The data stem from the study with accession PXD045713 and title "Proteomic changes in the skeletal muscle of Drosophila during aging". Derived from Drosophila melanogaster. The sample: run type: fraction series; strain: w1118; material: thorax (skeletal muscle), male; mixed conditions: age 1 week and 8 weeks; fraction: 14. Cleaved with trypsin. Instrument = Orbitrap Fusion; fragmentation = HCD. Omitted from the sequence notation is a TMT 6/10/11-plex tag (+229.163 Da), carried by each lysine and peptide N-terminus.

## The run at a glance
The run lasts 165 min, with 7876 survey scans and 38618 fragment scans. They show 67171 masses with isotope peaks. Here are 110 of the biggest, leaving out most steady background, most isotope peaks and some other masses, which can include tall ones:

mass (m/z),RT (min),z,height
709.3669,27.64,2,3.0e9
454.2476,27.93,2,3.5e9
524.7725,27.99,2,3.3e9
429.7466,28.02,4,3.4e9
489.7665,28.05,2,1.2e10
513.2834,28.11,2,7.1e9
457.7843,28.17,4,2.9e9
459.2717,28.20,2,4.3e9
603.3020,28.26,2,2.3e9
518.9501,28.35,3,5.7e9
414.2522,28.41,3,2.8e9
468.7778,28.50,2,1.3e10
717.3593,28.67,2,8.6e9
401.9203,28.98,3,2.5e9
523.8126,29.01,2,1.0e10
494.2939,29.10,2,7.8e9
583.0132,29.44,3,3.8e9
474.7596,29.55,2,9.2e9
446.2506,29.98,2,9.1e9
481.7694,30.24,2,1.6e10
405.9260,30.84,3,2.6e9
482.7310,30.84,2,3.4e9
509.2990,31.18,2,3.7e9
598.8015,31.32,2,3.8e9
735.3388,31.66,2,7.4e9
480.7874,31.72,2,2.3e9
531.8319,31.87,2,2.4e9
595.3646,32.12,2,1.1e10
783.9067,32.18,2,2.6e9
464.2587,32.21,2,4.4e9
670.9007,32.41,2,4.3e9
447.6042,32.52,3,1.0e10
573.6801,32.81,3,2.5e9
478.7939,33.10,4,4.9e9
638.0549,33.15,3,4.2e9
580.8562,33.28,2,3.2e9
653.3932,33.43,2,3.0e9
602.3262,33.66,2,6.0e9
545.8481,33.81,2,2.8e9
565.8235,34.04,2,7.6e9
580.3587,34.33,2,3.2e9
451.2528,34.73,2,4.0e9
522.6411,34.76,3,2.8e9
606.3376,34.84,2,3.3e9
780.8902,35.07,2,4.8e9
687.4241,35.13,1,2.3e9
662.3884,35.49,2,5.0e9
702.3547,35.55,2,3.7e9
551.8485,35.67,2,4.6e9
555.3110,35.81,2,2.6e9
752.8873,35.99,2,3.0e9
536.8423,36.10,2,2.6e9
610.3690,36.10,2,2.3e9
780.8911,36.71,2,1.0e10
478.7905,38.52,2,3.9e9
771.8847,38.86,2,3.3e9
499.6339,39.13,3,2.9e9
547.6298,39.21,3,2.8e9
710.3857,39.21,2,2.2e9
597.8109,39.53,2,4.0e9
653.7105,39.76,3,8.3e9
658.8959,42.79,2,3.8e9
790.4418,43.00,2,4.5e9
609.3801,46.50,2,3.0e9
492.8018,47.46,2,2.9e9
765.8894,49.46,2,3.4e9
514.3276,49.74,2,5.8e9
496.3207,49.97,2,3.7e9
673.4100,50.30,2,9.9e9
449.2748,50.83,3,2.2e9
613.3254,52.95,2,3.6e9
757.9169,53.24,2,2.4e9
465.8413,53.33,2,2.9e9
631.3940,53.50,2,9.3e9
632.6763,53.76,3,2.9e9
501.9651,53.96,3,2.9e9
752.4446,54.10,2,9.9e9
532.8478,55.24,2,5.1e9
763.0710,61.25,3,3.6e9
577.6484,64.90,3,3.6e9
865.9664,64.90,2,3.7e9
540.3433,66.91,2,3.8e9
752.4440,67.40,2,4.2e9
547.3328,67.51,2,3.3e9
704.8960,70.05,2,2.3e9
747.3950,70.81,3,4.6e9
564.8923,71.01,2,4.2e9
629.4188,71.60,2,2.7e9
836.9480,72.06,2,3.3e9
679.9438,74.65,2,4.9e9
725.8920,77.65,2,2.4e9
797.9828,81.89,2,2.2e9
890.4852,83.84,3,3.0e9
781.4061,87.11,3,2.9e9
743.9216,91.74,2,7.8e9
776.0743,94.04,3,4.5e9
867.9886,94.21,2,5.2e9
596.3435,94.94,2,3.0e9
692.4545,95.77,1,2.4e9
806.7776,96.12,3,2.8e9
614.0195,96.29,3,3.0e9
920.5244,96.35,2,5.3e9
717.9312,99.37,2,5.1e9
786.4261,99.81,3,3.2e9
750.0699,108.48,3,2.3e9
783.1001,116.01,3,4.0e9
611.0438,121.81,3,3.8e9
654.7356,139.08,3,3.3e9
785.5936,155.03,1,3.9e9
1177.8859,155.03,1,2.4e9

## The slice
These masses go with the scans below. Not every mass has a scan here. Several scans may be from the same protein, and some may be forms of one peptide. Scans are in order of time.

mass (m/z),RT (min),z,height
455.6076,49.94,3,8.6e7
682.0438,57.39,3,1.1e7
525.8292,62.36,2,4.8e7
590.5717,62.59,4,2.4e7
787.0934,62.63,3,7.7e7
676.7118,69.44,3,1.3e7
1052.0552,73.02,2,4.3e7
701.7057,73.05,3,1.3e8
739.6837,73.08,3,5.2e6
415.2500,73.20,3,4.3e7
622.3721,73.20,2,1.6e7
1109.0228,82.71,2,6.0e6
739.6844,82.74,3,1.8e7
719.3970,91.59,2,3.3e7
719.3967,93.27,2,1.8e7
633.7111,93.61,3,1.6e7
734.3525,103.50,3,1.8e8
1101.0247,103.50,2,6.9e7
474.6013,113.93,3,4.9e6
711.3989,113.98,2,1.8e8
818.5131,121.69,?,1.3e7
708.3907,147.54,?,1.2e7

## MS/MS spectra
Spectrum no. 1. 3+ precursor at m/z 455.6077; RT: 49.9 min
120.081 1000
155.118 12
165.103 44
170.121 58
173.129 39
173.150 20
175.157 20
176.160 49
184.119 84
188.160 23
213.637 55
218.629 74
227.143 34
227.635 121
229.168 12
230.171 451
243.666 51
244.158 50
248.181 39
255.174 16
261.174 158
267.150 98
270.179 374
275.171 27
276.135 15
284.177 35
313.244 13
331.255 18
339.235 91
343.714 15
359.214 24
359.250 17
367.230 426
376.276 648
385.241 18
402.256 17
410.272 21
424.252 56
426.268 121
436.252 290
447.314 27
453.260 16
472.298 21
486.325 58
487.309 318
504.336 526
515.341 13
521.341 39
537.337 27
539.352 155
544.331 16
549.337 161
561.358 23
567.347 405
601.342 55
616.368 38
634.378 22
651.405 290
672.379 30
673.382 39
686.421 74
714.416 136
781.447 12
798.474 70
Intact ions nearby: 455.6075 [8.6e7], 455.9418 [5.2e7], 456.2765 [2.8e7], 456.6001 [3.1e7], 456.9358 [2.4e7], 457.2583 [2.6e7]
Candidates, best first:
  HSIFFQK - confident, 99%
Fragment matches: 120.081 (imm. F); 184.119 (b1++); 218.629 (b2-H2O++); 227.635 (b2++); 230.171 (cleaved tag); 244.158 (y2-NH3++); 275.171 (b3-H2O++); 276.135 (int(FQ)); 284.177 (b3++); 339.235 (a1); 359.250 (y1-NH3); 367.230 (b1); 376.276 (y1); 426.268 (a2); 436.252 (b2-H2O); 486.325 (y2-H2O); 487.309 (y2-NH3); 504.336 (y2); 539.352 (a3); 549.337 (b3-H2O); 567.347 (b3); 634.378 (y3-NH3); 651.405 (y3); 686.421 (a4); 714.416 (b4); 781.447 (y4-NH3); 798.474 (y4)

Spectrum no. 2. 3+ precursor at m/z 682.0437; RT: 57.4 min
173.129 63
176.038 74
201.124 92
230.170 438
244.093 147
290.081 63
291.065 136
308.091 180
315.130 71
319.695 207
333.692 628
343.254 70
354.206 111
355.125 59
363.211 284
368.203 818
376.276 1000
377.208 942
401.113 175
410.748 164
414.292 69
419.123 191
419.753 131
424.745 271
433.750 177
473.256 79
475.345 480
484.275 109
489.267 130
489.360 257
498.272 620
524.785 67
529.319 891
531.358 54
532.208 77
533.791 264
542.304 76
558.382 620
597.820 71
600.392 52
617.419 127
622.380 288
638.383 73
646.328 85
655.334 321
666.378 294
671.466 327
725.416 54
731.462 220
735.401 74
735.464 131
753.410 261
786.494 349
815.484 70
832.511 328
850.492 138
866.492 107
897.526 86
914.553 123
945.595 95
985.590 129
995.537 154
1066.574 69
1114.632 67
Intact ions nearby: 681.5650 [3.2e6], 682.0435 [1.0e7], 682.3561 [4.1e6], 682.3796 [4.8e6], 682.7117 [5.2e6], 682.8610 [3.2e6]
Candidates, best first:
  IADHSLEAQDIM(ox)VK - confident, 99%
Fragment matches: 173.129 (int(SL-CO)); 201.124 (int(SL)); 230.170 (cleaved tag); 244.093 (int(QD)); 315.130 (int(AQD)); 333.692 (b4++); 343.254 (b1); 368.203 (b5-H2O++); 376.276 (y1); 377.208 (b5++); 414.292 (b2); 424.745 (b6-H2O++); 433.750 (b6++); 475.345 (y2); 489.267 (b7-H2O++); 498.272 (b7++); 524.785 (b8-H2O++); 529.319 (b3); 533.791 (b8++); 558.382 (y3-CH4SO); 597.820 (b9++); 622.380 (y3); 638.383 (a4); 646.328 (b10-H2O++); 655.334 (b10++); 666.378 (b4); 671.466 (y4-CH4SO); 725.416 (a5); 735.401 (b5-H2O); 735.464 (y4); 753.410 (b5); 786.494 (y5-CH4SO); 850.492 (y5); 866.492 (b6); 914.553 (y6-CH4SO); 985.590 (y7-CH4SO); 995.537 (b7); 1066.574 (b8); 1114.632 (y8-CH4SO)

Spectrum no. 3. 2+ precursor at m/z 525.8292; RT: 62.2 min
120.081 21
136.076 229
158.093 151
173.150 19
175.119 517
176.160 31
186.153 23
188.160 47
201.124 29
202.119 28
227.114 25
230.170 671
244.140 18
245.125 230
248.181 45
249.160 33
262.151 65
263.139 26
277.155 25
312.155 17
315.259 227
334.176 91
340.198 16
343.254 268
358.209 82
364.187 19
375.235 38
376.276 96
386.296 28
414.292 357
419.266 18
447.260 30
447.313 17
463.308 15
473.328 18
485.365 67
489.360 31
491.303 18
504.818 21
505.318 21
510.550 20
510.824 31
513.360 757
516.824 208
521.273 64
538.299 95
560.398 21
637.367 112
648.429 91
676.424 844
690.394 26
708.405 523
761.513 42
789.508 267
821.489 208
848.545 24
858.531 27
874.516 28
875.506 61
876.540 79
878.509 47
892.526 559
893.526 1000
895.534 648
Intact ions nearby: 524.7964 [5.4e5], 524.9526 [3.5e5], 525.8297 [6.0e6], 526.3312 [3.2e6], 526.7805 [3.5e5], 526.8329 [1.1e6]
Candidates, best first:
  IAVYLSR - confident, 99%
Fragment matches: 136.076 (imm. Y); 158.093 (y1-NH3); 175.119 (y1); 201.124 (int(LS)); 230.170 (cleaved tag); 244.140 (y2-H2O); 245.125 (y2-NH3); 249.160 (int(YL-CO)); 262.151 (y2); 263.139 (int(VY)); 277.155 (int(YL)); 315.259 (a1); 334.176 (int(AVY)); 343.254 (b1); 358.209 (y3-NH3); 364.187 (int(YLS)); 375.235 (y3); 386.296 (a2); 414.292 (b2); 447.260 (int(AVYL)); 485.365 (a3); 513.360 (b3); 516.824 (parent-H2O++); 521.273 (y4-NH3); 538.299 (y4); 637.367 (y5); 648.429 (a4); 676.424 (b4); 690.394 (y6-H2O); 708.405 (y6); 761.513 (a5); 789.508 (b5); 848.545 (a6); 858.531 (b6-H2O); 876.540 (b6)

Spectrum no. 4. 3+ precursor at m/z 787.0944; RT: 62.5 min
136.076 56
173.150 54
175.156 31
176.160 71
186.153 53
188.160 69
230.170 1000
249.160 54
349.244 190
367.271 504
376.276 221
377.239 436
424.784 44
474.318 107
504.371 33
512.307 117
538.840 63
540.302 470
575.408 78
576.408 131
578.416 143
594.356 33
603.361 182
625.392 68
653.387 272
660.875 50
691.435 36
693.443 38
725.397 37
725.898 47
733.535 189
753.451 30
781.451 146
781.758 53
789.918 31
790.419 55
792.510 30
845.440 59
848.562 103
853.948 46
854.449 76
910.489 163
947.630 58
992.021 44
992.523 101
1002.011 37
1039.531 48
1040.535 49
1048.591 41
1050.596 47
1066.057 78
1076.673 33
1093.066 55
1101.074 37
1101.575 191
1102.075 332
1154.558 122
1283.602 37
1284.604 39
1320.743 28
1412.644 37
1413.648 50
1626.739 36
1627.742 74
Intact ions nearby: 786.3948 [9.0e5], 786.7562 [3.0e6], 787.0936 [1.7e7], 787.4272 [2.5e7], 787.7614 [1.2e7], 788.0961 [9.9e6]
Candidates, best first:
  FYIQEEDEEVDKK - confident, 99%
Fragment matches: 136.076 (imm. Y); 230.170 (cleaved tag); 349.244 (a1); 367.271 (y2++); 376.276 (y1); 377.239 (b1); 424.784 (y3++); 474.318 (y4++); 512.307 (a2); 538.840 (y5++); 540.302 (b2); 594.356 (y6-H2O++); 603.361 (y6++); 625.392 (a3); 653.387 (b3); 660.875 (y7++); 725.397 (y8++); 725.898 (y8++ M+1); 733.535 (y2); 753.451 (a4); 781.451 (b4); 789.918 (y9++); 790.419 (y9++ M+1); 845.440 (y10-NH3++); 848.562 (y3); 853.948 (y10++); 854.449 (y10++ M+1); 910.489 (b5); 947.630 (y4); 992.021 (y12++); 992.523 (y12++ M+1); 1039.531 (b6); 1040.535 (b6 M+1); 1076.673 (y5); 1154.558 (b7); 1283.602 (b8); 1284.604 (b8 M+1); 1320.743 (y7); 1412.644 (b9); 1413.648 (b9 M+1); 1626.739 (b11)

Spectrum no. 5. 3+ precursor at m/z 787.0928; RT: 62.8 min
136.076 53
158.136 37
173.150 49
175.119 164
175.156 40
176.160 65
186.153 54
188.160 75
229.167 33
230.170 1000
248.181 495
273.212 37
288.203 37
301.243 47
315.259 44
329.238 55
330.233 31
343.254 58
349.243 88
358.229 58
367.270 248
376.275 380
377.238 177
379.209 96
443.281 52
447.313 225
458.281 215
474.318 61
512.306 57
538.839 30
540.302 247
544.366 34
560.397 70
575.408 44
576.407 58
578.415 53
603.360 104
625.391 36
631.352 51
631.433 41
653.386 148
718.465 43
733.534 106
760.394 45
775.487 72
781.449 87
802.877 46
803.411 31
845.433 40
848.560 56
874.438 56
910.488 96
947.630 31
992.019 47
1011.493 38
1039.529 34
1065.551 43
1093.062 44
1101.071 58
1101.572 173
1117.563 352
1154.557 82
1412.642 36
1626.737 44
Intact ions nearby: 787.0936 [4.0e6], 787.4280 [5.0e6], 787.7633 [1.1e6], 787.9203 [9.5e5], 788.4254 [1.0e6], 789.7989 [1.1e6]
Same precursor as scan 4 and at about the same time. Shared peaks include scan 4's y2, y2++, y3, y4, y4++, y5++, y6++ and y12++.
Candidates, best first:
  FYIQEEDEEVDKK - confident, 99%
Fragment matches: 136.076 (imm. Y); 230.170 (cleaved tag); 349.243 (a1); 367.270 (y2++); 376.275 (y1); 377.238 (b1); 474.318 (y4++); 512.306 (a2); 538.839 (y5++); 540.302 (b2); 603.360 (y6++); 625.391 (a3); 653.386 (b3); 733.534 (y2); 781.449 (b4); 845.433 (y10-NH3++); 848.560 (y3); 910.488 (b5); 947.630 (y4); 992.019 (y12++); 1039.529 (b6); 1154.557 (b7); 1412.642 (b9); 1626.737 (b11)

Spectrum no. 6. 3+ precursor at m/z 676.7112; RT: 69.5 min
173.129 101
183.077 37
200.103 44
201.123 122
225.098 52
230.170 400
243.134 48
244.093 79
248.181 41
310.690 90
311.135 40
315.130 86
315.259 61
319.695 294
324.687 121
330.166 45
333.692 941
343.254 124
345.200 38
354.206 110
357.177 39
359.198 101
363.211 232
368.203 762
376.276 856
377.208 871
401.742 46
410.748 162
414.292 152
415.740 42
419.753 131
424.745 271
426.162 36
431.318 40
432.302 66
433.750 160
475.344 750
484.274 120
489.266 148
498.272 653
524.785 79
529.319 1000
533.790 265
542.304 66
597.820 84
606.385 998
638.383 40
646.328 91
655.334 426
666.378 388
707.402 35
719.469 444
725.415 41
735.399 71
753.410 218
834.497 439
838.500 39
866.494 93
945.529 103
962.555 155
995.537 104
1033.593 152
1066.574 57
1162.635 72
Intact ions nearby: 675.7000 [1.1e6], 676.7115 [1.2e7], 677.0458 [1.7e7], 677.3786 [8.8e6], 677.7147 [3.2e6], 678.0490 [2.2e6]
Against scan 2, this peptide measures about 16.00 Da lighter. The peaks in common include that scan's b7, b7++, b8, b8++, b9++, b10++, y1 and y2. Moved by the same mass: that scan's y3 to 606.385, y4 to 719.469, y5 to 834.497.
Candidates, best first:
  IADHSLEAQDIMVK - confident, 99%
Fragment matches: 173.129 (int(SL-CO)); 200.103 (int(AQ)); 201.123 (int(SL)); 225.098 (int(HS)); 230.170 (cleaved tag); 243.134 (int(LE)); 244.093 (int(QD)); 315.130 (int(AQD)); 315.259 (a1); 324.687 (b4-H2O++); 330.166 (int(SLE)); 333.692 (b4++); 343.254 (b1); 357.177 (int(QDI)); 368.203 (b5-H2O++); 376.276 (y1); 377.208 (b5++); 414.292 (b2); 424.745 (b6-H2O++); 433.750 (b6++); 475.344 (y2); 489.266 (b7-H2O++); 498.272 (b7++); 524.785 (b8-H2O++); 529.319 (b3); 533.790 (b8++); 597.820 (b9++); 606.385 (y3); 638.383 (a4); 646.328 (b10-H2O++); 655.334 (b10++); 666.378 (b4); 719.469 (y4); 725.415 (a5); 735.399 (b5-H2O); 753.410 (b5); 834.497 (y5); 838.500 (a6); 866.494 (b6); 945.529 (y6-NH3); 962.555 (y6); 995.537 (b7); 1033.593 (y7); 1066.574 (b8); 1162.635 (y8)

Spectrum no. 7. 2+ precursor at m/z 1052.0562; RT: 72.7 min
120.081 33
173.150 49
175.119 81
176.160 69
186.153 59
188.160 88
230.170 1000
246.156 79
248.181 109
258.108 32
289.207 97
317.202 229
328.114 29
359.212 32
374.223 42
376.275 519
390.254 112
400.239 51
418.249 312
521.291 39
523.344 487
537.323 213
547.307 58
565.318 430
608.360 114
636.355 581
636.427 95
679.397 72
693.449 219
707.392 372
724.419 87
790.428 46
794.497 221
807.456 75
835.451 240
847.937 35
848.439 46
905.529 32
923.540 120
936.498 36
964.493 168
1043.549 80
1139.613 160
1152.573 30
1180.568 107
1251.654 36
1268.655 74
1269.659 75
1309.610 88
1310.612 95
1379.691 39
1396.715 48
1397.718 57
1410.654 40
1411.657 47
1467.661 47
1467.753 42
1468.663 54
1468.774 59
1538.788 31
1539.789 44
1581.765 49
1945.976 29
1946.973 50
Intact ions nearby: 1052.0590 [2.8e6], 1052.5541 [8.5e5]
Candidates, best first:
  STFAAQESEETGIFK - confident, 99%
Fragment matches: 120.081 (imm. F); 230.170 (cleaved tag); 258.108 (int(QE)); 289.207 (a1); 317.202 (b1); 376.275 (y1); 390.254 (a2); 400.239 (b2-H2O); 418.249 (b2); 523.344 (y2); 537.323 (a3); 547.307 (b3-H2O); 565.318 (b3); 608.360 (a4); 636.355 (b4); 636.427 (y3); 679.397 (a5); 693.449 (y4); 707.392 (b5); 794.497 (y5); 807.456 (a6); 835.451 (b6); 905.529 (y6-H2O); 923.540 (y6); 936.498 (a7); 964.493 (b7); 1043.549 (parent-NH3++); 1139.613 (y8); 1152.573 (a9); 1180.568 (b9); 1268.655 (y9); 1269.659 (y9 M+1); 1309.610 (b10); 1310.612 (b10 M+1); 1379.691 (y10-NH3); 1396.715 (y10); 1397.718 (y10 M+1); 1410.654 (b11); 1411.657 (b11 M+1); 1467.753 (y11); 1538.788 (y12); 1539.789 (y12 M+1)

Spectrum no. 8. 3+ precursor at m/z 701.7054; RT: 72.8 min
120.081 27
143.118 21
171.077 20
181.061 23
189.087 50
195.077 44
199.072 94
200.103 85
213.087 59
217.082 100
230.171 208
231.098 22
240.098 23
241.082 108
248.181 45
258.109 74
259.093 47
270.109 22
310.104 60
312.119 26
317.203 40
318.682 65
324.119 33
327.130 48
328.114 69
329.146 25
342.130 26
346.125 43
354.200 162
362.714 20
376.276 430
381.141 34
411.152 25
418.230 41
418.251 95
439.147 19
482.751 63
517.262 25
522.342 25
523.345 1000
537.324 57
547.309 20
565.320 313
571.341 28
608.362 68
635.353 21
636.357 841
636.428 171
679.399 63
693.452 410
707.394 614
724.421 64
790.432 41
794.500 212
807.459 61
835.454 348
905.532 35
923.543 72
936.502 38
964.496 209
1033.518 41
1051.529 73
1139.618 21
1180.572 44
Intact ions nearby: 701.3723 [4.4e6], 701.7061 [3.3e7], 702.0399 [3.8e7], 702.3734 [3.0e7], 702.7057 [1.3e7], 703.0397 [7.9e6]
The same neutral mass as scan 7, at another charge and at about the same time. Recurring here: that scan's b9, y1, y2, y3, y4, y5, y6 and y8.
Candidates, best first:
  STFAAQESEETGIFK - confident, 99%
Fragment matches: 120.081 (imm. F); 189.087 (int(ES-CO)); 199.072 (int(ES-H2O)); 200.103 (int(AQ)); 213.087 (int(ET-H2O)); 217.082 (int(ES)); 230.171 (cleaved tag); 231.098 (int(ET)); 240.098 (int(QE-H2O)); 241.082 (int(EE-H2O)); 258.109 (int(QE)); 259.093 (int(EE)); 317.203 (b1); 328.114 (int(ESE-H2O)); 329.146 (int(AQE)); 346.125 (int(ESE)); 376.276 (y1); 418.251 (b2); 523.345 (y2); 537.324 (a3); 547.309 (b3-H2O); 565.320 (b3); 608.362 (a4); 636.357 (b4); 636.428 (y3); 679.399 (a5); 693.452 (y4); 707.394 (b5); 794.500 (y5); 807.459 (a6); 835.454 (b6); 905.532 (y6-H2O); 923.543 (y6); 936.502 (a7); 964.496 (b7); 1033.518 (b8-H2O); 1051.529 (b8); 1139.618 (y8); 1180.572 (b9)

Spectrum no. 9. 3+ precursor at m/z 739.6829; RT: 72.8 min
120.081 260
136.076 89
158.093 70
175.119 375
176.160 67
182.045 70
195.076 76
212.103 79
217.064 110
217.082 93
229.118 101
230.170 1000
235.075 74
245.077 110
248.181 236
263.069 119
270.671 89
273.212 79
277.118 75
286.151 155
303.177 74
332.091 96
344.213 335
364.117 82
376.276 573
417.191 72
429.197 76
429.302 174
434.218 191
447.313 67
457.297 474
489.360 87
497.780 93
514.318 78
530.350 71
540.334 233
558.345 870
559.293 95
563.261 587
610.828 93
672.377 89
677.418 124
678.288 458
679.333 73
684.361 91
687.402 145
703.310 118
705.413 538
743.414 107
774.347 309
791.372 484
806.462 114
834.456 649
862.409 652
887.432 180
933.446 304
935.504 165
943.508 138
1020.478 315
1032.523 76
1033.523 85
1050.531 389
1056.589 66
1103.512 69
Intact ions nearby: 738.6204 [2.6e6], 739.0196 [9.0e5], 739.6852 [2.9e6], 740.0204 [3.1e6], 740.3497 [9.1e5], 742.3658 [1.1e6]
Candidates, best first:
  NITFETDM(ox)SAALDEMQR - confident, 99%
Fragment matches: 120.081 (imm. F); 158.093 (y1-NH3); 175.119 (y1); 217.064 (int(M(ox)S-H2O)); 217.082 (int(TD)); 229.118 (int(LD)); 230.170 (cleaved tag); 235.075 (int(M(ox)S)); 245.077 (int(DE)); 263.069 (int(DM(ox))); 277.118 (int(FE)); 286.151 (y2-NH3); 303.177 (y2); 344.213 (b1); 364.117 (int(TDM(ox))); 417.191 (y3-NH3); 429.197 (int(ALDE)); 429.302 (a2); 434.218 (y3); 457.297 (b2); 530.350 (a3); 540.334 (b3-H2O); 558.345 (b3); 563.261 (y4); 677.418 (a4); 678.288 (y5); 687.402 (b4-H2O); 705.413 (b4); 774.347 (y6-NH3); 791.372 (y6); 806.462 (a5); 834.456 (b5); 862.409 (y7); 933.446 (y8); 935.504 (b6); 1020.478 (y9); 1032.523 (b7-H2O); 1033.523 (b7-H2O M+1); 1050.531 (b7); 1103.512 (y10-CH4SO)

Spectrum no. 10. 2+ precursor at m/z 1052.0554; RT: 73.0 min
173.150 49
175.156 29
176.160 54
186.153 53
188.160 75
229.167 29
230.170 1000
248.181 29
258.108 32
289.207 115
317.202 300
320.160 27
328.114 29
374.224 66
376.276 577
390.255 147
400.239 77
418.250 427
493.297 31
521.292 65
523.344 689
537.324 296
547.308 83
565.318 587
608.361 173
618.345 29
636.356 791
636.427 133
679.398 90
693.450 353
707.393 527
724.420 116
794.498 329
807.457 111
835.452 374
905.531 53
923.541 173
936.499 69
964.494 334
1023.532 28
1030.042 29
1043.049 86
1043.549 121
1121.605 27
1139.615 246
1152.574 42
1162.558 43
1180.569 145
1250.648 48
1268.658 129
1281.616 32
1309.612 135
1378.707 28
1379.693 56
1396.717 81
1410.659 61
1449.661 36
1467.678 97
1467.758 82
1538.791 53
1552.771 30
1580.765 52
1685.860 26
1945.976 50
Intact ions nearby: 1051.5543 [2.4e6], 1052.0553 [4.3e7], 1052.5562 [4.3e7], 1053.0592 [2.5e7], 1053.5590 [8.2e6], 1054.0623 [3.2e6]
The same precursor as scan 7 and at about the same time. Shared peaks include that scan's y4, y5, y6, y8, y9, y10, y11 and y12.
Candidates, best first:
  STFAAQESEETGIFK - confident, 99%
Fragment matches: 230.170 (cleaved tag); 258.108 (int(QE)); 289.207 (a1); 317.202 (b1); 320.160 (int(TFA)); 376.276 (y1); 390.255 (a2); 400.239 (b2-H2O); 418.250 (b2); 523.344 (y2); 537.324 (a3); 547.308 (b3-H2O); 565.318 (b3); 608.361 (a4); 618.345 (b4-H2O); 636.356 (b4); 636.427 (y3); 679.398 (a5); 693.450 (y4); 707.393 (b5); 794.498 (y5); 807.457 (a6); 835.452 (b6); 905.531 (y6-H2O); 923.541 (y6); 936.499 (a7); 964.494 (b7); 1043.049 (parent-H2O++); 1043.549 (parent-NH3++); 1121.605 (y8-H2O); 1139.615 (y8); 1152.574 (a9); 1162.558 (b9-H2O); 1180.569 (b9); 1250.648 (y9-H2O); 1268.658 (y9); 1281.616 (a10); 1309.612 (b10); 1378.707 (y10-H2O); 1379.693 (y10-NH3); 1396.717 (y10); 1410.659 (b11); 1449.661 (b12-H2O); 1467.678 (b12); 1467.758 (y11); 1538.791 (y12); 1552.771 (a13); 1580.765 (b13); 1685.860 (y13)

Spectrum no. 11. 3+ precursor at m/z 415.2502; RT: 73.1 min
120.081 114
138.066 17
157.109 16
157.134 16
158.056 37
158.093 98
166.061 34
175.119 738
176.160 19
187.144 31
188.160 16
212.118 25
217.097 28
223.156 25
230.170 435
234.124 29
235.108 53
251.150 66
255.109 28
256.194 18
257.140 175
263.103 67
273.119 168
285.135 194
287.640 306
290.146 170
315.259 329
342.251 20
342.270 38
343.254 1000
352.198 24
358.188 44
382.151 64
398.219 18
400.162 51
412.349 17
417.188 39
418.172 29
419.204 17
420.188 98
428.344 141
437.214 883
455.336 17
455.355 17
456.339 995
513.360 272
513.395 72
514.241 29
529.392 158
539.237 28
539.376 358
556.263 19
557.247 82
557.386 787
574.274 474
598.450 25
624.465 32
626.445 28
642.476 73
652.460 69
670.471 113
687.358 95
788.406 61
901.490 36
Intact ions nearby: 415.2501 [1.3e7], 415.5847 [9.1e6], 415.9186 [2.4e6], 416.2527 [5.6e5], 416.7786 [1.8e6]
Candidates, best first:
  LLTLHFDR - confident, 99%
Fragment matches: 120.081 (imm. F); 157.109 (y1-H2O); 158.093 (y1-NH3); 175.119 (y1); 223.156 (int(LH-CO)); 230.170 (cleaved tag); 235.108 (int(FD-CO)); 251.150 (int(LH)); 257.140 (int(HF-CO)); 263.103 (int(FD)); 273.119 (y2-NH3); 285.135 (int(HF)); 287.640 (y4++); 290.146 (y2); 315.259 (a1); 343.254 (b1); 352.198 (int(TLH)); 398.219 (int(LHF)); 400.162 (int(HFD)); 419.204 (y3-H2O); 420.188 (y3-NH3); 428.344 (a2); 437.214 (y3); 456.339 (b2); 529.392 (a3); 539.376 (b3-H2O); 556.263 (y4-H2O); 557.247 (y4-NH3); 557.386 (b3); 574.274 (y4); 642.476 (a4); 652.460 (b4-H2O); 670.471 (b4); 687.358 (y5); 788.406 (y6); 901.490 (y7)

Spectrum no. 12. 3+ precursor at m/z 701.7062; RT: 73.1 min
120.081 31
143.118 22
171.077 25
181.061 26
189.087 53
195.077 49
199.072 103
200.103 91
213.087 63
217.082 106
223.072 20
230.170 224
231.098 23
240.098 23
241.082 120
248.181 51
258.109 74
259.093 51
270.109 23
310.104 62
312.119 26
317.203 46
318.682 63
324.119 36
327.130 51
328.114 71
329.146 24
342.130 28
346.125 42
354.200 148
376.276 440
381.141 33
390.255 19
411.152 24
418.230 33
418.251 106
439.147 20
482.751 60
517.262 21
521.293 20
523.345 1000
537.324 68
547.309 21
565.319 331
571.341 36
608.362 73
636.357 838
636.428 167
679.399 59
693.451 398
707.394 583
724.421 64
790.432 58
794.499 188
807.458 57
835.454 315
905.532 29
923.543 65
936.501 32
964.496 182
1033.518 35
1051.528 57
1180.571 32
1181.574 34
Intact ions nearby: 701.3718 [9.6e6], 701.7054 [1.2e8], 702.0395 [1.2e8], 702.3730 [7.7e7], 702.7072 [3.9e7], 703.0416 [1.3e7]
Same neutral mass as scan 10, at another charge and at about the same time. The peaks in common include that scan's b7, b9, y1, y2, y3, y4, y5 and y6.
Candidates, best first:
  STFAAQESEETGIFK - confident, 99%
Fragment matches: 120.081 (imm. F); 189.087 (int(ES-CO)); 199.072 (int(ES-H2O)); 200.103 (int(AQ)); 213.087 (int(ET-H2O)); 217.082 (int(ES)); 230.170 (cleaved tag); 231.098 (int(ET)); 240.098 (int(QE-H2O)); 241.082 (int(EE-H2O)); 258.109 (int(QE)); 259.093 (int(EE)); 317.203 (b1); 328.114 (int(ESE-H2O)); 329.146 (int(AQE)); 346.125 (int(ESE)); 376.276 (y1); 390.255 (a2); 418.251 (b2); 523.345 (y2); 537.324 (a3); 547.309 (b3-H2O); 565.319 (b3); 608.362 (a4); 636.357 (b4); 636.428 (y3); 679.399 (a5); 693.451 (y4); 707.394 (b5); 794.499 (y5); 807.458 (a6); 835.454 (b6); 905.532 (y6-H2O); 923.543 (y6); 936.501 (a7); 964.496 (b7); 1033.518 (b8-H2O); 1051.528 (b8); 1180.571 (b9); 1181.574 (b9 M+1)

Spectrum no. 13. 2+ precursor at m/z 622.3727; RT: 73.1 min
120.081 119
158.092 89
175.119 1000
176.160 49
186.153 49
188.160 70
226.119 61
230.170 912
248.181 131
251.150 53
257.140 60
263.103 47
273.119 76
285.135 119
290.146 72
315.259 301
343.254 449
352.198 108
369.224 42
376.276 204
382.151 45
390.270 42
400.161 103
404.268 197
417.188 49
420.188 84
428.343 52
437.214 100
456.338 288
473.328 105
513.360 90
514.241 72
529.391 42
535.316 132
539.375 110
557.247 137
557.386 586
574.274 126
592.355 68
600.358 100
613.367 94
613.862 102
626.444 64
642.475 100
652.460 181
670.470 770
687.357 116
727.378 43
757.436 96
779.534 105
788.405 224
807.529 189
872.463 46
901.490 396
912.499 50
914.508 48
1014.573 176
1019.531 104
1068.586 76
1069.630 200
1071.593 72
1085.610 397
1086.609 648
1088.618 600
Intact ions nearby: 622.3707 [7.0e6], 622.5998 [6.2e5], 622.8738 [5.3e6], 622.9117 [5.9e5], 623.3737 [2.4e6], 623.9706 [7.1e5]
Same neutral mass as scan 11, at another charge and at about the same time. Shared peaks include scan 11's b4, y1, y2, y3, y4, y5, y6 and y7.
Candidates, best first:
  LLTLHFDR - confident, 99%
Fragment matches: 120.081 (imm. F); 158.092 (y1-NH3); 175.119 (y1); 230.170 (cleaved tag); 251.150 (int(LH)); 257.140 (int(HF-CO)); 263.103 (int(FD)); 273.119 (y2-NH3); 285.135 (int(HF)); 290.146 (y2); 315.259 (a1); 343.254 (b1); 352.198 (int(TLH)); 400.161 (int(HFD)); 404.268 (b5++); 420.188 (y3-NH3); 428.343 (a2); 437.214 (y3); 456.338 (b2); 529.391 (a3); 535.316 (b7++); 539.375 (b3-H2O); 557.247 (y4-NH3); 557.386 (b3); 574.274 (y4); 613.367 (parent-H2O++); 613.862 (parent-NH3++); 642.475 (a4); 652.460 (b4-H2O); 670.470 (b4); 687.357 (y5); 779.534 (a5); 788.405 (y6); 807.529 (b5); 901.490 (y7); 1069.630 (b7)

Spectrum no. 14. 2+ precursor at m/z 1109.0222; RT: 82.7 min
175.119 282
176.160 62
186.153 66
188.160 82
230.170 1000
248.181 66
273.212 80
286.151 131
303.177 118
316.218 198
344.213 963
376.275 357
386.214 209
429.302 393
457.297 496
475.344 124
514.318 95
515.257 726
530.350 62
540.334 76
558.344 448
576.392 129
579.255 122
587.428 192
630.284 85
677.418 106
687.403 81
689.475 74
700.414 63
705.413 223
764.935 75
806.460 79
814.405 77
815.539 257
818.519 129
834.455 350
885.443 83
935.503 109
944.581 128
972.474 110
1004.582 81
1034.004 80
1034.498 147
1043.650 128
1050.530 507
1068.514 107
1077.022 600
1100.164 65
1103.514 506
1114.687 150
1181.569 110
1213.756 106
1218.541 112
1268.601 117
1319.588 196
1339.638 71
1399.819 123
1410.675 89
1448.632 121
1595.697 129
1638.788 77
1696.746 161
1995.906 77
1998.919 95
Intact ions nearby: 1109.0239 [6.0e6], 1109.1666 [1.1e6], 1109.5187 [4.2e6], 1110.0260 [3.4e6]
The same neutral mass as scan 9, at another charge, but 10 min later. A modification may sit on another residue here, which would move the fragments between the two sites. Recurring here: scan 9's b2, b3, b4, b5, b6, b7, y1 and y2.
Candidates, best first:
  NITFETDMSAALDEM(ox)QR - confident, 99%
Fragment matches: 175.119 (y1); 230.170 (cleaved tag); 286.151 (y2-NH3); 303.177 (y2); 316.218 (a1); 344.213 (b1); 386.214 (y3-CH4SO); 429.302 (a2); 457.297 (b2); 515.257 (y4-CH4SO); 530.350 (a3); 540.334 (b3-H2O); 558.344 (b3); 579.255 (y4); 630.284 (y5-CH4SO); 677.418 (a4); 687.403 (b4-H2O); 705.413 (b4); 806.460 (a5); 814.405 (y7-CH4SO); 834.455 (b5); 885.443 (y8-CH4SO); 935.503 (b6); 972.474 (y9-CH4SO); 1050.530 (b7); 1077.022 (parent-CH4SO++); 1103.514 (y10-CH4SO); 1181.569 (b8); 1218.541 (y11-CH4SO); 1268.601 (b9); 1319.588 (y12-CH4SO); 1339.638 (b10); 1410.675 (b11); 1448.632 (y13-CH4SO); 1595.697 (y14-CH4SO); 1638.788 (b13); 1696.746 (y15-CH4SO)
Looks chimeric with: KIDEVAVADELTVK (2+), giving 376.275 (y1); 475.344 (y2); 576.392 (y3); 689.475 (y4); 815.539 (b3); 818.519 (y5); 944.581 (b4); 1004.582 (y7); 1043.650 (b5); 1114.687 (b6); 1213.756 (b7); 1399.819 (b9)

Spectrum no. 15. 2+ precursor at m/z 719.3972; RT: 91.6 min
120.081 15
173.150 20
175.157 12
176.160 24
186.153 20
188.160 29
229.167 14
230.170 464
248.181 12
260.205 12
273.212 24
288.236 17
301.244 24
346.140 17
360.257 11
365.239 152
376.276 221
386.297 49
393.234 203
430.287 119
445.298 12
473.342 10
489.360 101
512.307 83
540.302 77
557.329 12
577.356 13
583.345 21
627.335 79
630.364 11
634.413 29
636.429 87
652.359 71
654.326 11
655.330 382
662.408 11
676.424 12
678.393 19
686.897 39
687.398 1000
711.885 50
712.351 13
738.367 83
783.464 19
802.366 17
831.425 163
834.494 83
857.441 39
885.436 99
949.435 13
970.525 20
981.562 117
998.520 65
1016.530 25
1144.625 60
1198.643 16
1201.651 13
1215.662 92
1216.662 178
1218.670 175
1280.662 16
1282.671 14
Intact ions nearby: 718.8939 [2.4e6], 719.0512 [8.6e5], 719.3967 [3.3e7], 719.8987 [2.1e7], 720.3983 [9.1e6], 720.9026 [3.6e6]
Candidates, best first:
  YFDM(ox)FLK - confident, 99%
Fragment matches: 120.081 (imm. F); 230.170 (cleaved tag); 365.239 (a1); 376.276 (y1); 393.234 (b1); 489.360 (y2); 512.307 (a2); 540.302 (b2); 627.335 (a3); 636.429 (y3); 655.330 (b3); 687.398 (parent-CH4SO++); 738.367 (b4-CH4SO); 783.464 (y4); 802.366 (b4); 834.494 (y5-CH4SO); 885.436 (b5-CH4SO); 949.435 (b5); 981.562 (y6-CH4SO); 998.520 (b6-CH4SO)

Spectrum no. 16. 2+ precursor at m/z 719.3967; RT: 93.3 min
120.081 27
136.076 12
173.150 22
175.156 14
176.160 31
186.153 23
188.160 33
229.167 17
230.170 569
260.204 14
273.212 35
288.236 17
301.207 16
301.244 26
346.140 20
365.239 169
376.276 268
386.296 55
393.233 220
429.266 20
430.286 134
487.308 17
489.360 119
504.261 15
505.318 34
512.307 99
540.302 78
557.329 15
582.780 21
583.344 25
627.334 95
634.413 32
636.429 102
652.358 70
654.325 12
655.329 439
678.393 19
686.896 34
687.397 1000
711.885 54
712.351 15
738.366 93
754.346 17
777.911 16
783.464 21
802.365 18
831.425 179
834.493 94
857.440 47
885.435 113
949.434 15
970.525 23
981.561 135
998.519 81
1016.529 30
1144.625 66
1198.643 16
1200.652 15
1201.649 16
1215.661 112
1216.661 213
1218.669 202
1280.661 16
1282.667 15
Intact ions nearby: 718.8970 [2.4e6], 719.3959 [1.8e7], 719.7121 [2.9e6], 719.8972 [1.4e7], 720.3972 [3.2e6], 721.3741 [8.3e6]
Same precursor as scan 15, but 2 min later. Recurring here: scan 15's b2, b3, b4, b5, y1, y2, y3 and y4.
Candidates, best first:
  YFDM(ox)FLK - confident, 99%
Fragment matches: 120.081 (imm. F); 136.076 (imm. Y); 230.170 (cleaved tag); 365.239 (a1); 376.276 (y1); 393.233 (b1); 489.360 (y2); 512.307 (a2); 540.302 (b2); 627.334 (a3); 636.429 (y3); 655.329 (b3); 687.397 (parent-CH4SO++); 738.366 (b4-CH4SO); 783.464 (y4); 802.365 (b4); 834.493 (y5-CH4SO); 885.435 (b5-CH4SO); 949.434 (b5); 981.561 (y6-CH4SO); 998.519 (b6-CH4SO)

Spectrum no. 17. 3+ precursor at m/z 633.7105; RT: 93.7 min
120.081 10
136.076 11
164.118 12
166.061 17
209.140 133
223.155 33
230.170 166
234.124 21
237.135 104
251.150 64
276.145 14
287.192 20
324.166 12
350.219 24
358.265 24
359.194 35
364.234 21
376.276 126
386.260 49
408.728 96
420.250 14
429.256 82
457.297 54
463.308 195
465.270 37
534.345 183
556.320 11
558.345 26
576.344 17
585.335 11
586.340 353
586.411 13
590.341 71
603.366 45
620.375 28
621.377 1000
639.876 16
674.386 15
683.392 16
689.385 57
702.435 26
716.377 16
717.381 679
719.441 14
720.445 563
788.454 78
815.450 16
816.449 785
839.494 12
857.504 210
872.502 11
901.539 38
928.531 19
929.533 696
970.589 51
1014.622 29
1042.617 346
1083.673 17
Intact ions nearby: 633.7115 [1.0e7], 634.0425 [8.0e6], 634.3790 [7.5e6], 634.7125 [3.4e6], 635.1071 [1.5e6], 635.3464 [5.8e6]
Candidates, best first:
  GVAEMVLLHVSASK - confident, 99%
Fragment matches: 209.140 (int(HV-CO)); 223.155 (y2-H2O++); 230.170 (cleaved tag); 237.135 (int(HV)); 251.150 (int(LH)); 287.192 (b1); 324.166 (int(HVS)); 350.219 (int(LHV)); 358.265 (a2); 364.234 (int(LLH)); 376.276 (y1); 386.260 (b2); 420.250 (y6-H2O++); 429.256 (y6++); 457.297 (b3); 463.308 (y2); 534.345 (y3); 558.345 (a4); 586.340 (b4); 590.341 (b9++); 603.366 (y4-H2O); 621.377 (y4); 639.876 (b10++); 674.386 (b11-H2O++); 683.392 (b11++); 689.385 (a5); 702.435 (y5-H2O); 717.381 (b5); 720.445 (y5); 788.454 (a6); 816.449 (b6); 839.494 (y6-H2O); 857.504 (y6); 901.539 (a7); 929.533 (b7); 970.589 (y7); 1014.622 (a8); 1042.617 (b8); 1083.673 (y8)

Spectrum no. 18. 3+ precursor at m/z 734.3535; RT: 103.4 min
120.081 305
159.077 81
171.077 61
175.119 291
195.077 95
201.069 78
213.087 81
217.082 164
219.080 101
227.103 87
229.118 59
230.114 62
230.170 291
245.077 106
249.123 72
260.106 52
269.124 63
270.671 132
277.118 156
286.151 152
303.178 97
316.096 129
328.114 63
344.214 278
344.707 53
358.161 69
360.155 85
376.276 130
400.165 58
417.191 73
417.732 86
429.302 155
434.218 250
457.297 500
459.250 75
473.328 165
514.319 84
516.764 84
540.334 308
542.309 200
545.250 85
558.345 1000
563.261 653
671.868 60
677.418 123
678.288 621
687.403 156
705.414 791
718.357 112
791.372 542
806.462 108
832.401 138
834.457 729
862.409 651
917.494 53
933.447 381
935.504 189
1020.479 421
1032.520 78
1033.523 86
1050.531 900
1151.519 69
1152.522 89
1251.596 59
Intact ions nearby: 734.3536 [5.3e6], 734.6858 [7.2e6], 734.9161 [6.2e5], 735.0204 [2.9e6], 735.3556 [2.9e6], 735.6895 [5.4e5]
Compared with scan 9, this peptide measures about 15.99 Da lighter. The peaks in common include scan 9's y2, y3, y4, y5, y6, y7, y8 and y9.
Candidates, best first:
  NITFETDMSAALDEMQR - confident, 99%
Fragment matches: 120.081 (imm. F); 159.077 (int(SA)); 175.119 (y1); 201.069 (int(MS-H2O)); 217.082 (int(TD)); 219.080 (int(MS)); 229.118 (int(LD)); 230.114 (int(SAA)); 230.170 (cleaved tag); 245.077 (int(DE)); 249.123 (int(TF)); 260.106 (int(MQ)); 277.118 (int(FE)); 286.151 (y2-NH3); 303.178 (y2); 344.214 (b1); 358.161 (int(LDE)); 417.191 (y3-NH3); 429.302 (a2); 434.218 (y3); 457.297 (b2); 540.334 (b3-H2O); 545.250 (y4-H2O); 558.345 (b3); 563.261 (y4); 677.418 (a4); 678.288 (y5); 687.403 (b4-H2O); 705.414 (b4); 791.372 (y6); 806.462 (a5); 834.457 (b5); 862.409 (y7); 917.494 (b6-H2O); 933.447 (y8); 935.504 (b6); 1020.479 (y9); 1032.520 (b7-H2O); 1033.523 (b7-H2O M+1); 1050.531 (b7); 1151.519 (y10); 1152.522 (y10 M+1)

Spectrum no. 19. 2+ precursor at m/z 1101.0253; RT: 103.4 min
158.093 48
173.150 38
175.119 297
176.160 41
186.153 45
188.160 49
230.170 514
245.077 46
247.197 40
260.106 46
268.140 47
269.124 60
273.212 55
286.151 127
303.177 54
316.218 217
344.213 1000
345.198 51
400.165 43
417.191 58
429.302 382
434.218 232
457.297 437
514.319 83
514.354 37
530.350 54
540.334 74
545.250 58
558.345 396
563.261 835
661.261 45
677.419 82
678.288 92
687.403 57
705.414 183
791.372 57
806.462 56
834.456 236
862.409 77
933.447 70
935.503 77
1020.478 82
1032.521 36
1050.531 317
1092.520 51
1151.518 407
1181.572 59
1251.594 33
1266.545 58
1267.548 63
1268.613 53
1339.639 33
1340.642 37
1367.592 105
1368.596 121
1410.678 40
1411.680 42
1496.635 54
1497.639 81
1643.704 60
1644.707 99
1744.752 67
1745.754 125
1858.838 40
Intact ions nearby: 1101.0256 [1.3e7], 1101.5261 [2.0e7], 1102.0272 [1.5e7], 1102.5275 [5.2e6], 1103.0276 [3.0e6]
Same neutral mass as scan 18, at another charge and at about the same time. Shared peaks include scan 18's y3, y4, y5, y6, y7, y8, y9 and y10.
Candidates, best first:
  NITFETDMSAALDEMQR - confident, 99%
Fragment matches: 158.093 (y1-NH3); 175.119 (y1); 230.170 (cleaved tag); 245.077 (int(DE)); 260.106 (int(MQ)); 286.151 (y2-NH3); 303.177 (y2); 316.218 (a1); 344.213 (b1); 417.191 (y3-NH3); 429.302 (a2); 434.218 (y3); 457.297 (b2); 530.350 (a3); 540.334 (b3-H2O); 545.250 (y4-H2O); 558.345 (b3); 563.261 (y4); 661.261 (y5-NH3); 677.419 (a4); 678.288 (y5); 687.403 (b4-H2O); 705.414 (b4); 791.372 (y6); 806.462 (a5); 834.456 (b5); 862.409 (y7); 933.447 (y8); 935.503 (b6); 1020.478 (y9); 1032.521 (b7-H2O); 1050.531 (b7); 1092.520 (parent-NH3++); 1151.518 (y10); 1181.572 (b8); 1266.545 (y11); 1267.548 (y11 M+1); 1268.613 (b9); 1339.639 (b10); 1340.642 (b10 M+1); 1367.592 (y12); 1368.596 (y12 M+1); 1410.678 (b11); 1411.680 (b11 M+1); 1496.635 (y13); 1497.639 (y13 M+1); 1643.704 (y14); 1644.707 (y14 M+1); 1744.752 (y15); 1745.754 (y15 M+1)

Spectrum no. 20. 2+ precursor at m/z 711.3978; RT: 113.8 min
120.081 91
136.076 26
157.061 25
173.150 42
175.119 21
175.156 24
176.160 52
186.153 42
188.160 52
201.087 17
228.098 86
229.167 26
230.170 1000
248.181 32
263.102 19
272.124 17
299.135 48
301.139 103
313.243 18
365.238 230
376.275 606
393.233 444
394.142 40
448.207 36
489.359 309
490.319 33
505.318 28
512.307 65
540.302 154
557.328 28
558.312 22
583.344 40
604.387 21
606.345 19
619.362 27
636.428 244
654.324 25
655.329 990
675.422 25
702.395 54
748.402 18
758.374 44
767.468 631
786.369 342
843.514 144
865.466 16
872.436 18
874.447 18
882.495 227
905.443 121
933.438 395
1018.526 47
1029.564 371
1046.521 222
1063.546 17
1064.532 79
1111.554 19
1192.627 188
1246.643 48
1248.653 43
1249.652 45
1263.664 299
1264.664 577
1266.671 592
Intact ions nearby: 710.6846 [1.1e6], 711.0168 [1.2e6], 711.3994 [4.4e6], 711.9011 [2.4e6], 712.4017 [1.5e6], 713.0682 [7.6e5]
Relative to scan 16, this peptide measures about 16.00 Da lighter. Recurring here: that scan's b1, b2, b3, y1, y2 and y3. Moved by the same mass: that scan's b4 to 786.369, b5 to 933.438, y4 to 767.468.
Candidates, best first:
  YFDMFLK - confident, 99%
Fragment matches: 120.081 (imm. F); 136.076 (imm. Y); 230.170 (cleaved tag); 263.102 (int(FD)); 365.238 (a1); 376.275 (y1); 393.233 (b1); 394.142 (int(FDM)); 489.359 (y2); 512.307 (a2); 540.302 (b2); 636.428 (y3); 655.329 (b3); 702.395 (parent-H2O++); 758.374 (a4); 767.468 (y4); 786.369 (b4); 865.466 (y5-NH3); 882.495 (y5); 905.443 (a5); 933.438 (b5); 1018.526 (a6); 1029.564 (y6); 1046.521 (b6)

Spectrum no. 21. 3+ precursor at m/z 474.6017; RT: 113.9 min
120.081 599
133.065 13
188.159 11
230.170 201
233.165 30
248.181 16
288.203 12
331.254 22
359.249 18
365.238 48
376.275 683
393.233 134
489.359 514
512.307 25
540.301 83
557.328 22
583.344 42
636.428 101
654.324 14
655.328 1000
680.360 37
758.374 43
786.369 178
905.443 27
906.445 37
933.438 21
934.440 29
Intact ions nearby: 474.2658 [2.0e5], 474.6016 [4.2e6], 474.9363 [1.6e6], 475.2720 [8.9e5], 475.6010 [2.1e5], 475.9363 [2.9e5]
Same neutral mass as scan 20, at another charge and at about the same time. Shared peaks include that scan's b1, b2, b3, b4, b5, y1, y2 and y3.
Candidates, best first:
  YFDMFLK - confident, 99%
Fragment matches: 120.081 (imm. F); 230.170 (cleaved tag); 359.249 (y1-NH3); 365.238 (a1); 376.275 (y1); 393.233 (b1); 489.359 (y2); 512.307 (a2); 540.301 (b2); 636.428 (y3); 655.328 (b3); 758.374 (a4); 786.369 (b4); 905.443 (a5); 933.438 (b5)

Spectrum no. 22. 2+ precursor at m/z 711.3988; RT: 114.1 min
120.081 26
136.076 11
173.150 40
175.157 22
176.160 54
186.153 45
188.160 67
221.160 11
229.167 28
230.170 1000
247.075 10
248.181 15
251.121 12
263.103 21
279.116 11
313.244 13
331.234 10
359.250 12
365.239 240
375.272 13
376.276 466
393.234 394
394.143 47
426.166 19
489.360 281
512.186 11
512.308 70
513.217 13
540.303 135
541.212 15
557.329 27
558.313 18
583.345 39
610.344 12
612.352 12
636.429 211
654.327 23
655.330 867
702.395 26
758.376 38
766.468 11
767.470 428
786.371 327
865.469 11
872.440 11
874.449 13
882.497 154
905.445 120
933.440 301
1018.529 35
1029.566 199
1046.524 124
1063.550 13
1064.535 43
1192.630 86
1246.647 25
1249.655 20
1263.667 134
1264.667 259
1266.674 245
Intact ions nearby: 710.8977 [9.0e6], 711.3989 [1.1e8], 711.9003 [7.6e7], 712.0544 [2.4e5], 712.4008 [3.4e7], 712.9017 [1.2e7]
Same neutral mass as scan 21, at another charge and at about the same time. The peaks in common include that scan's b1, b2, b3, b4, b5, y1, y2 and y3.
Candidates, best first:
  YFDMFLK - confident, 99%
Fragment matches: 120.081 (imm. F); 136.076 (imm. Y); 230.170 (cleaved tag); 247.075 (int(DM)); 251.121 (int(MF-CO)); 263.103 (int(FD)); 279.116 (int(MF)); 359.250 (y1-NH3); 365.239 (a1); 376.276 (y1); 393.234 (b1); 394.143 (int(FDM)); 489.360 (y2); 512.308 (a2); 540.303 (b2); 541.212 (int(FDMF)); 636.429 (y3); 655.330 (b3); 702.395 (parent-H2O++); 758.376 (a4); 767.470 (y4); 786.371 (b4); 865.469 (y5-NH3); 882.497 (y5); 905.445 (a5); 933.440 (b5); 1018.529 (a6); 1029.566 (y6); 1046.524 (b6)

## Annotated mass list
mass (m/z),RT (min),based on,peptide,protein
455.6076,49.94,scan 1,HSIFFQK,RyR
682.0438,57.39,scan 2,IADHSLEAQDIM(ox)VK,RyR
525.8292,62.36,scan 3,IAVYLSR,RyR
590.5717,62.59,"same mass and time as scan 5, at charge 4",FYIQEEDEEVDKK,RyR
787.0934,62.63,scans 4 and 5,FYIQEEDEEVDKK,RyR
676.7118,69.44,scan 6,IADHSLEAQDIMVK,RyR
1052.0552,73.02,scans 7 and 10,STFAAQESEETGIFK,RyR
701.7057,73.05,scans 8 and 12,STFAAQESEETGIFK,RyR
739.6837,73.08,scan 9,NITFETDM(ox)SAALDEMQR,RyR
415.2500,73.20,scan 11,LLTLHFDR,RyR
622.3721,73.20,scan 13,LLTLHFDR,RyR
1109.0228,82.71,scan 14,NITFETDMSAALDEM(ox)QR,RyR
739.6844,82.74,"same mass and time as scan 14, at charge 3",NITFETDMSAALDEM(ox)QR,RyR
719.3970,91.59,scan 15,YFDM(ox)FLK,RyR
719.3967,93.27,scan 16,YFDM(ox)FLK,RyR
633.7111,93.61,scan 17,GVAEMVLLHVSASK,a variant or close relative of RyR
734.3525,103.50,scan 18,NITFETDMSAALDEMQR,RyR
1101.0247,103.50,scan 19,NITFETDMSAALDEMQR,RyR
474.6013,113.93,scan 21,YFDMFLK,RyR
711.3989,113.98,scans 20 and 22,YFDMFLK,RyR
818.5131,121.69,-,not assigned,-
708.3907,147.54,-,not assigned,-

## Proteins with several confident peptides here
- Scans 1, 2, 3, 4, 5, 6, 7, 8, 9, 10, 11, 12, 13, 14, 15, 16, 17, 18, 19, 20, 21 and 22: 9 peptides of Ryanodine receptor (RyR, Q24498) or of its close relatives.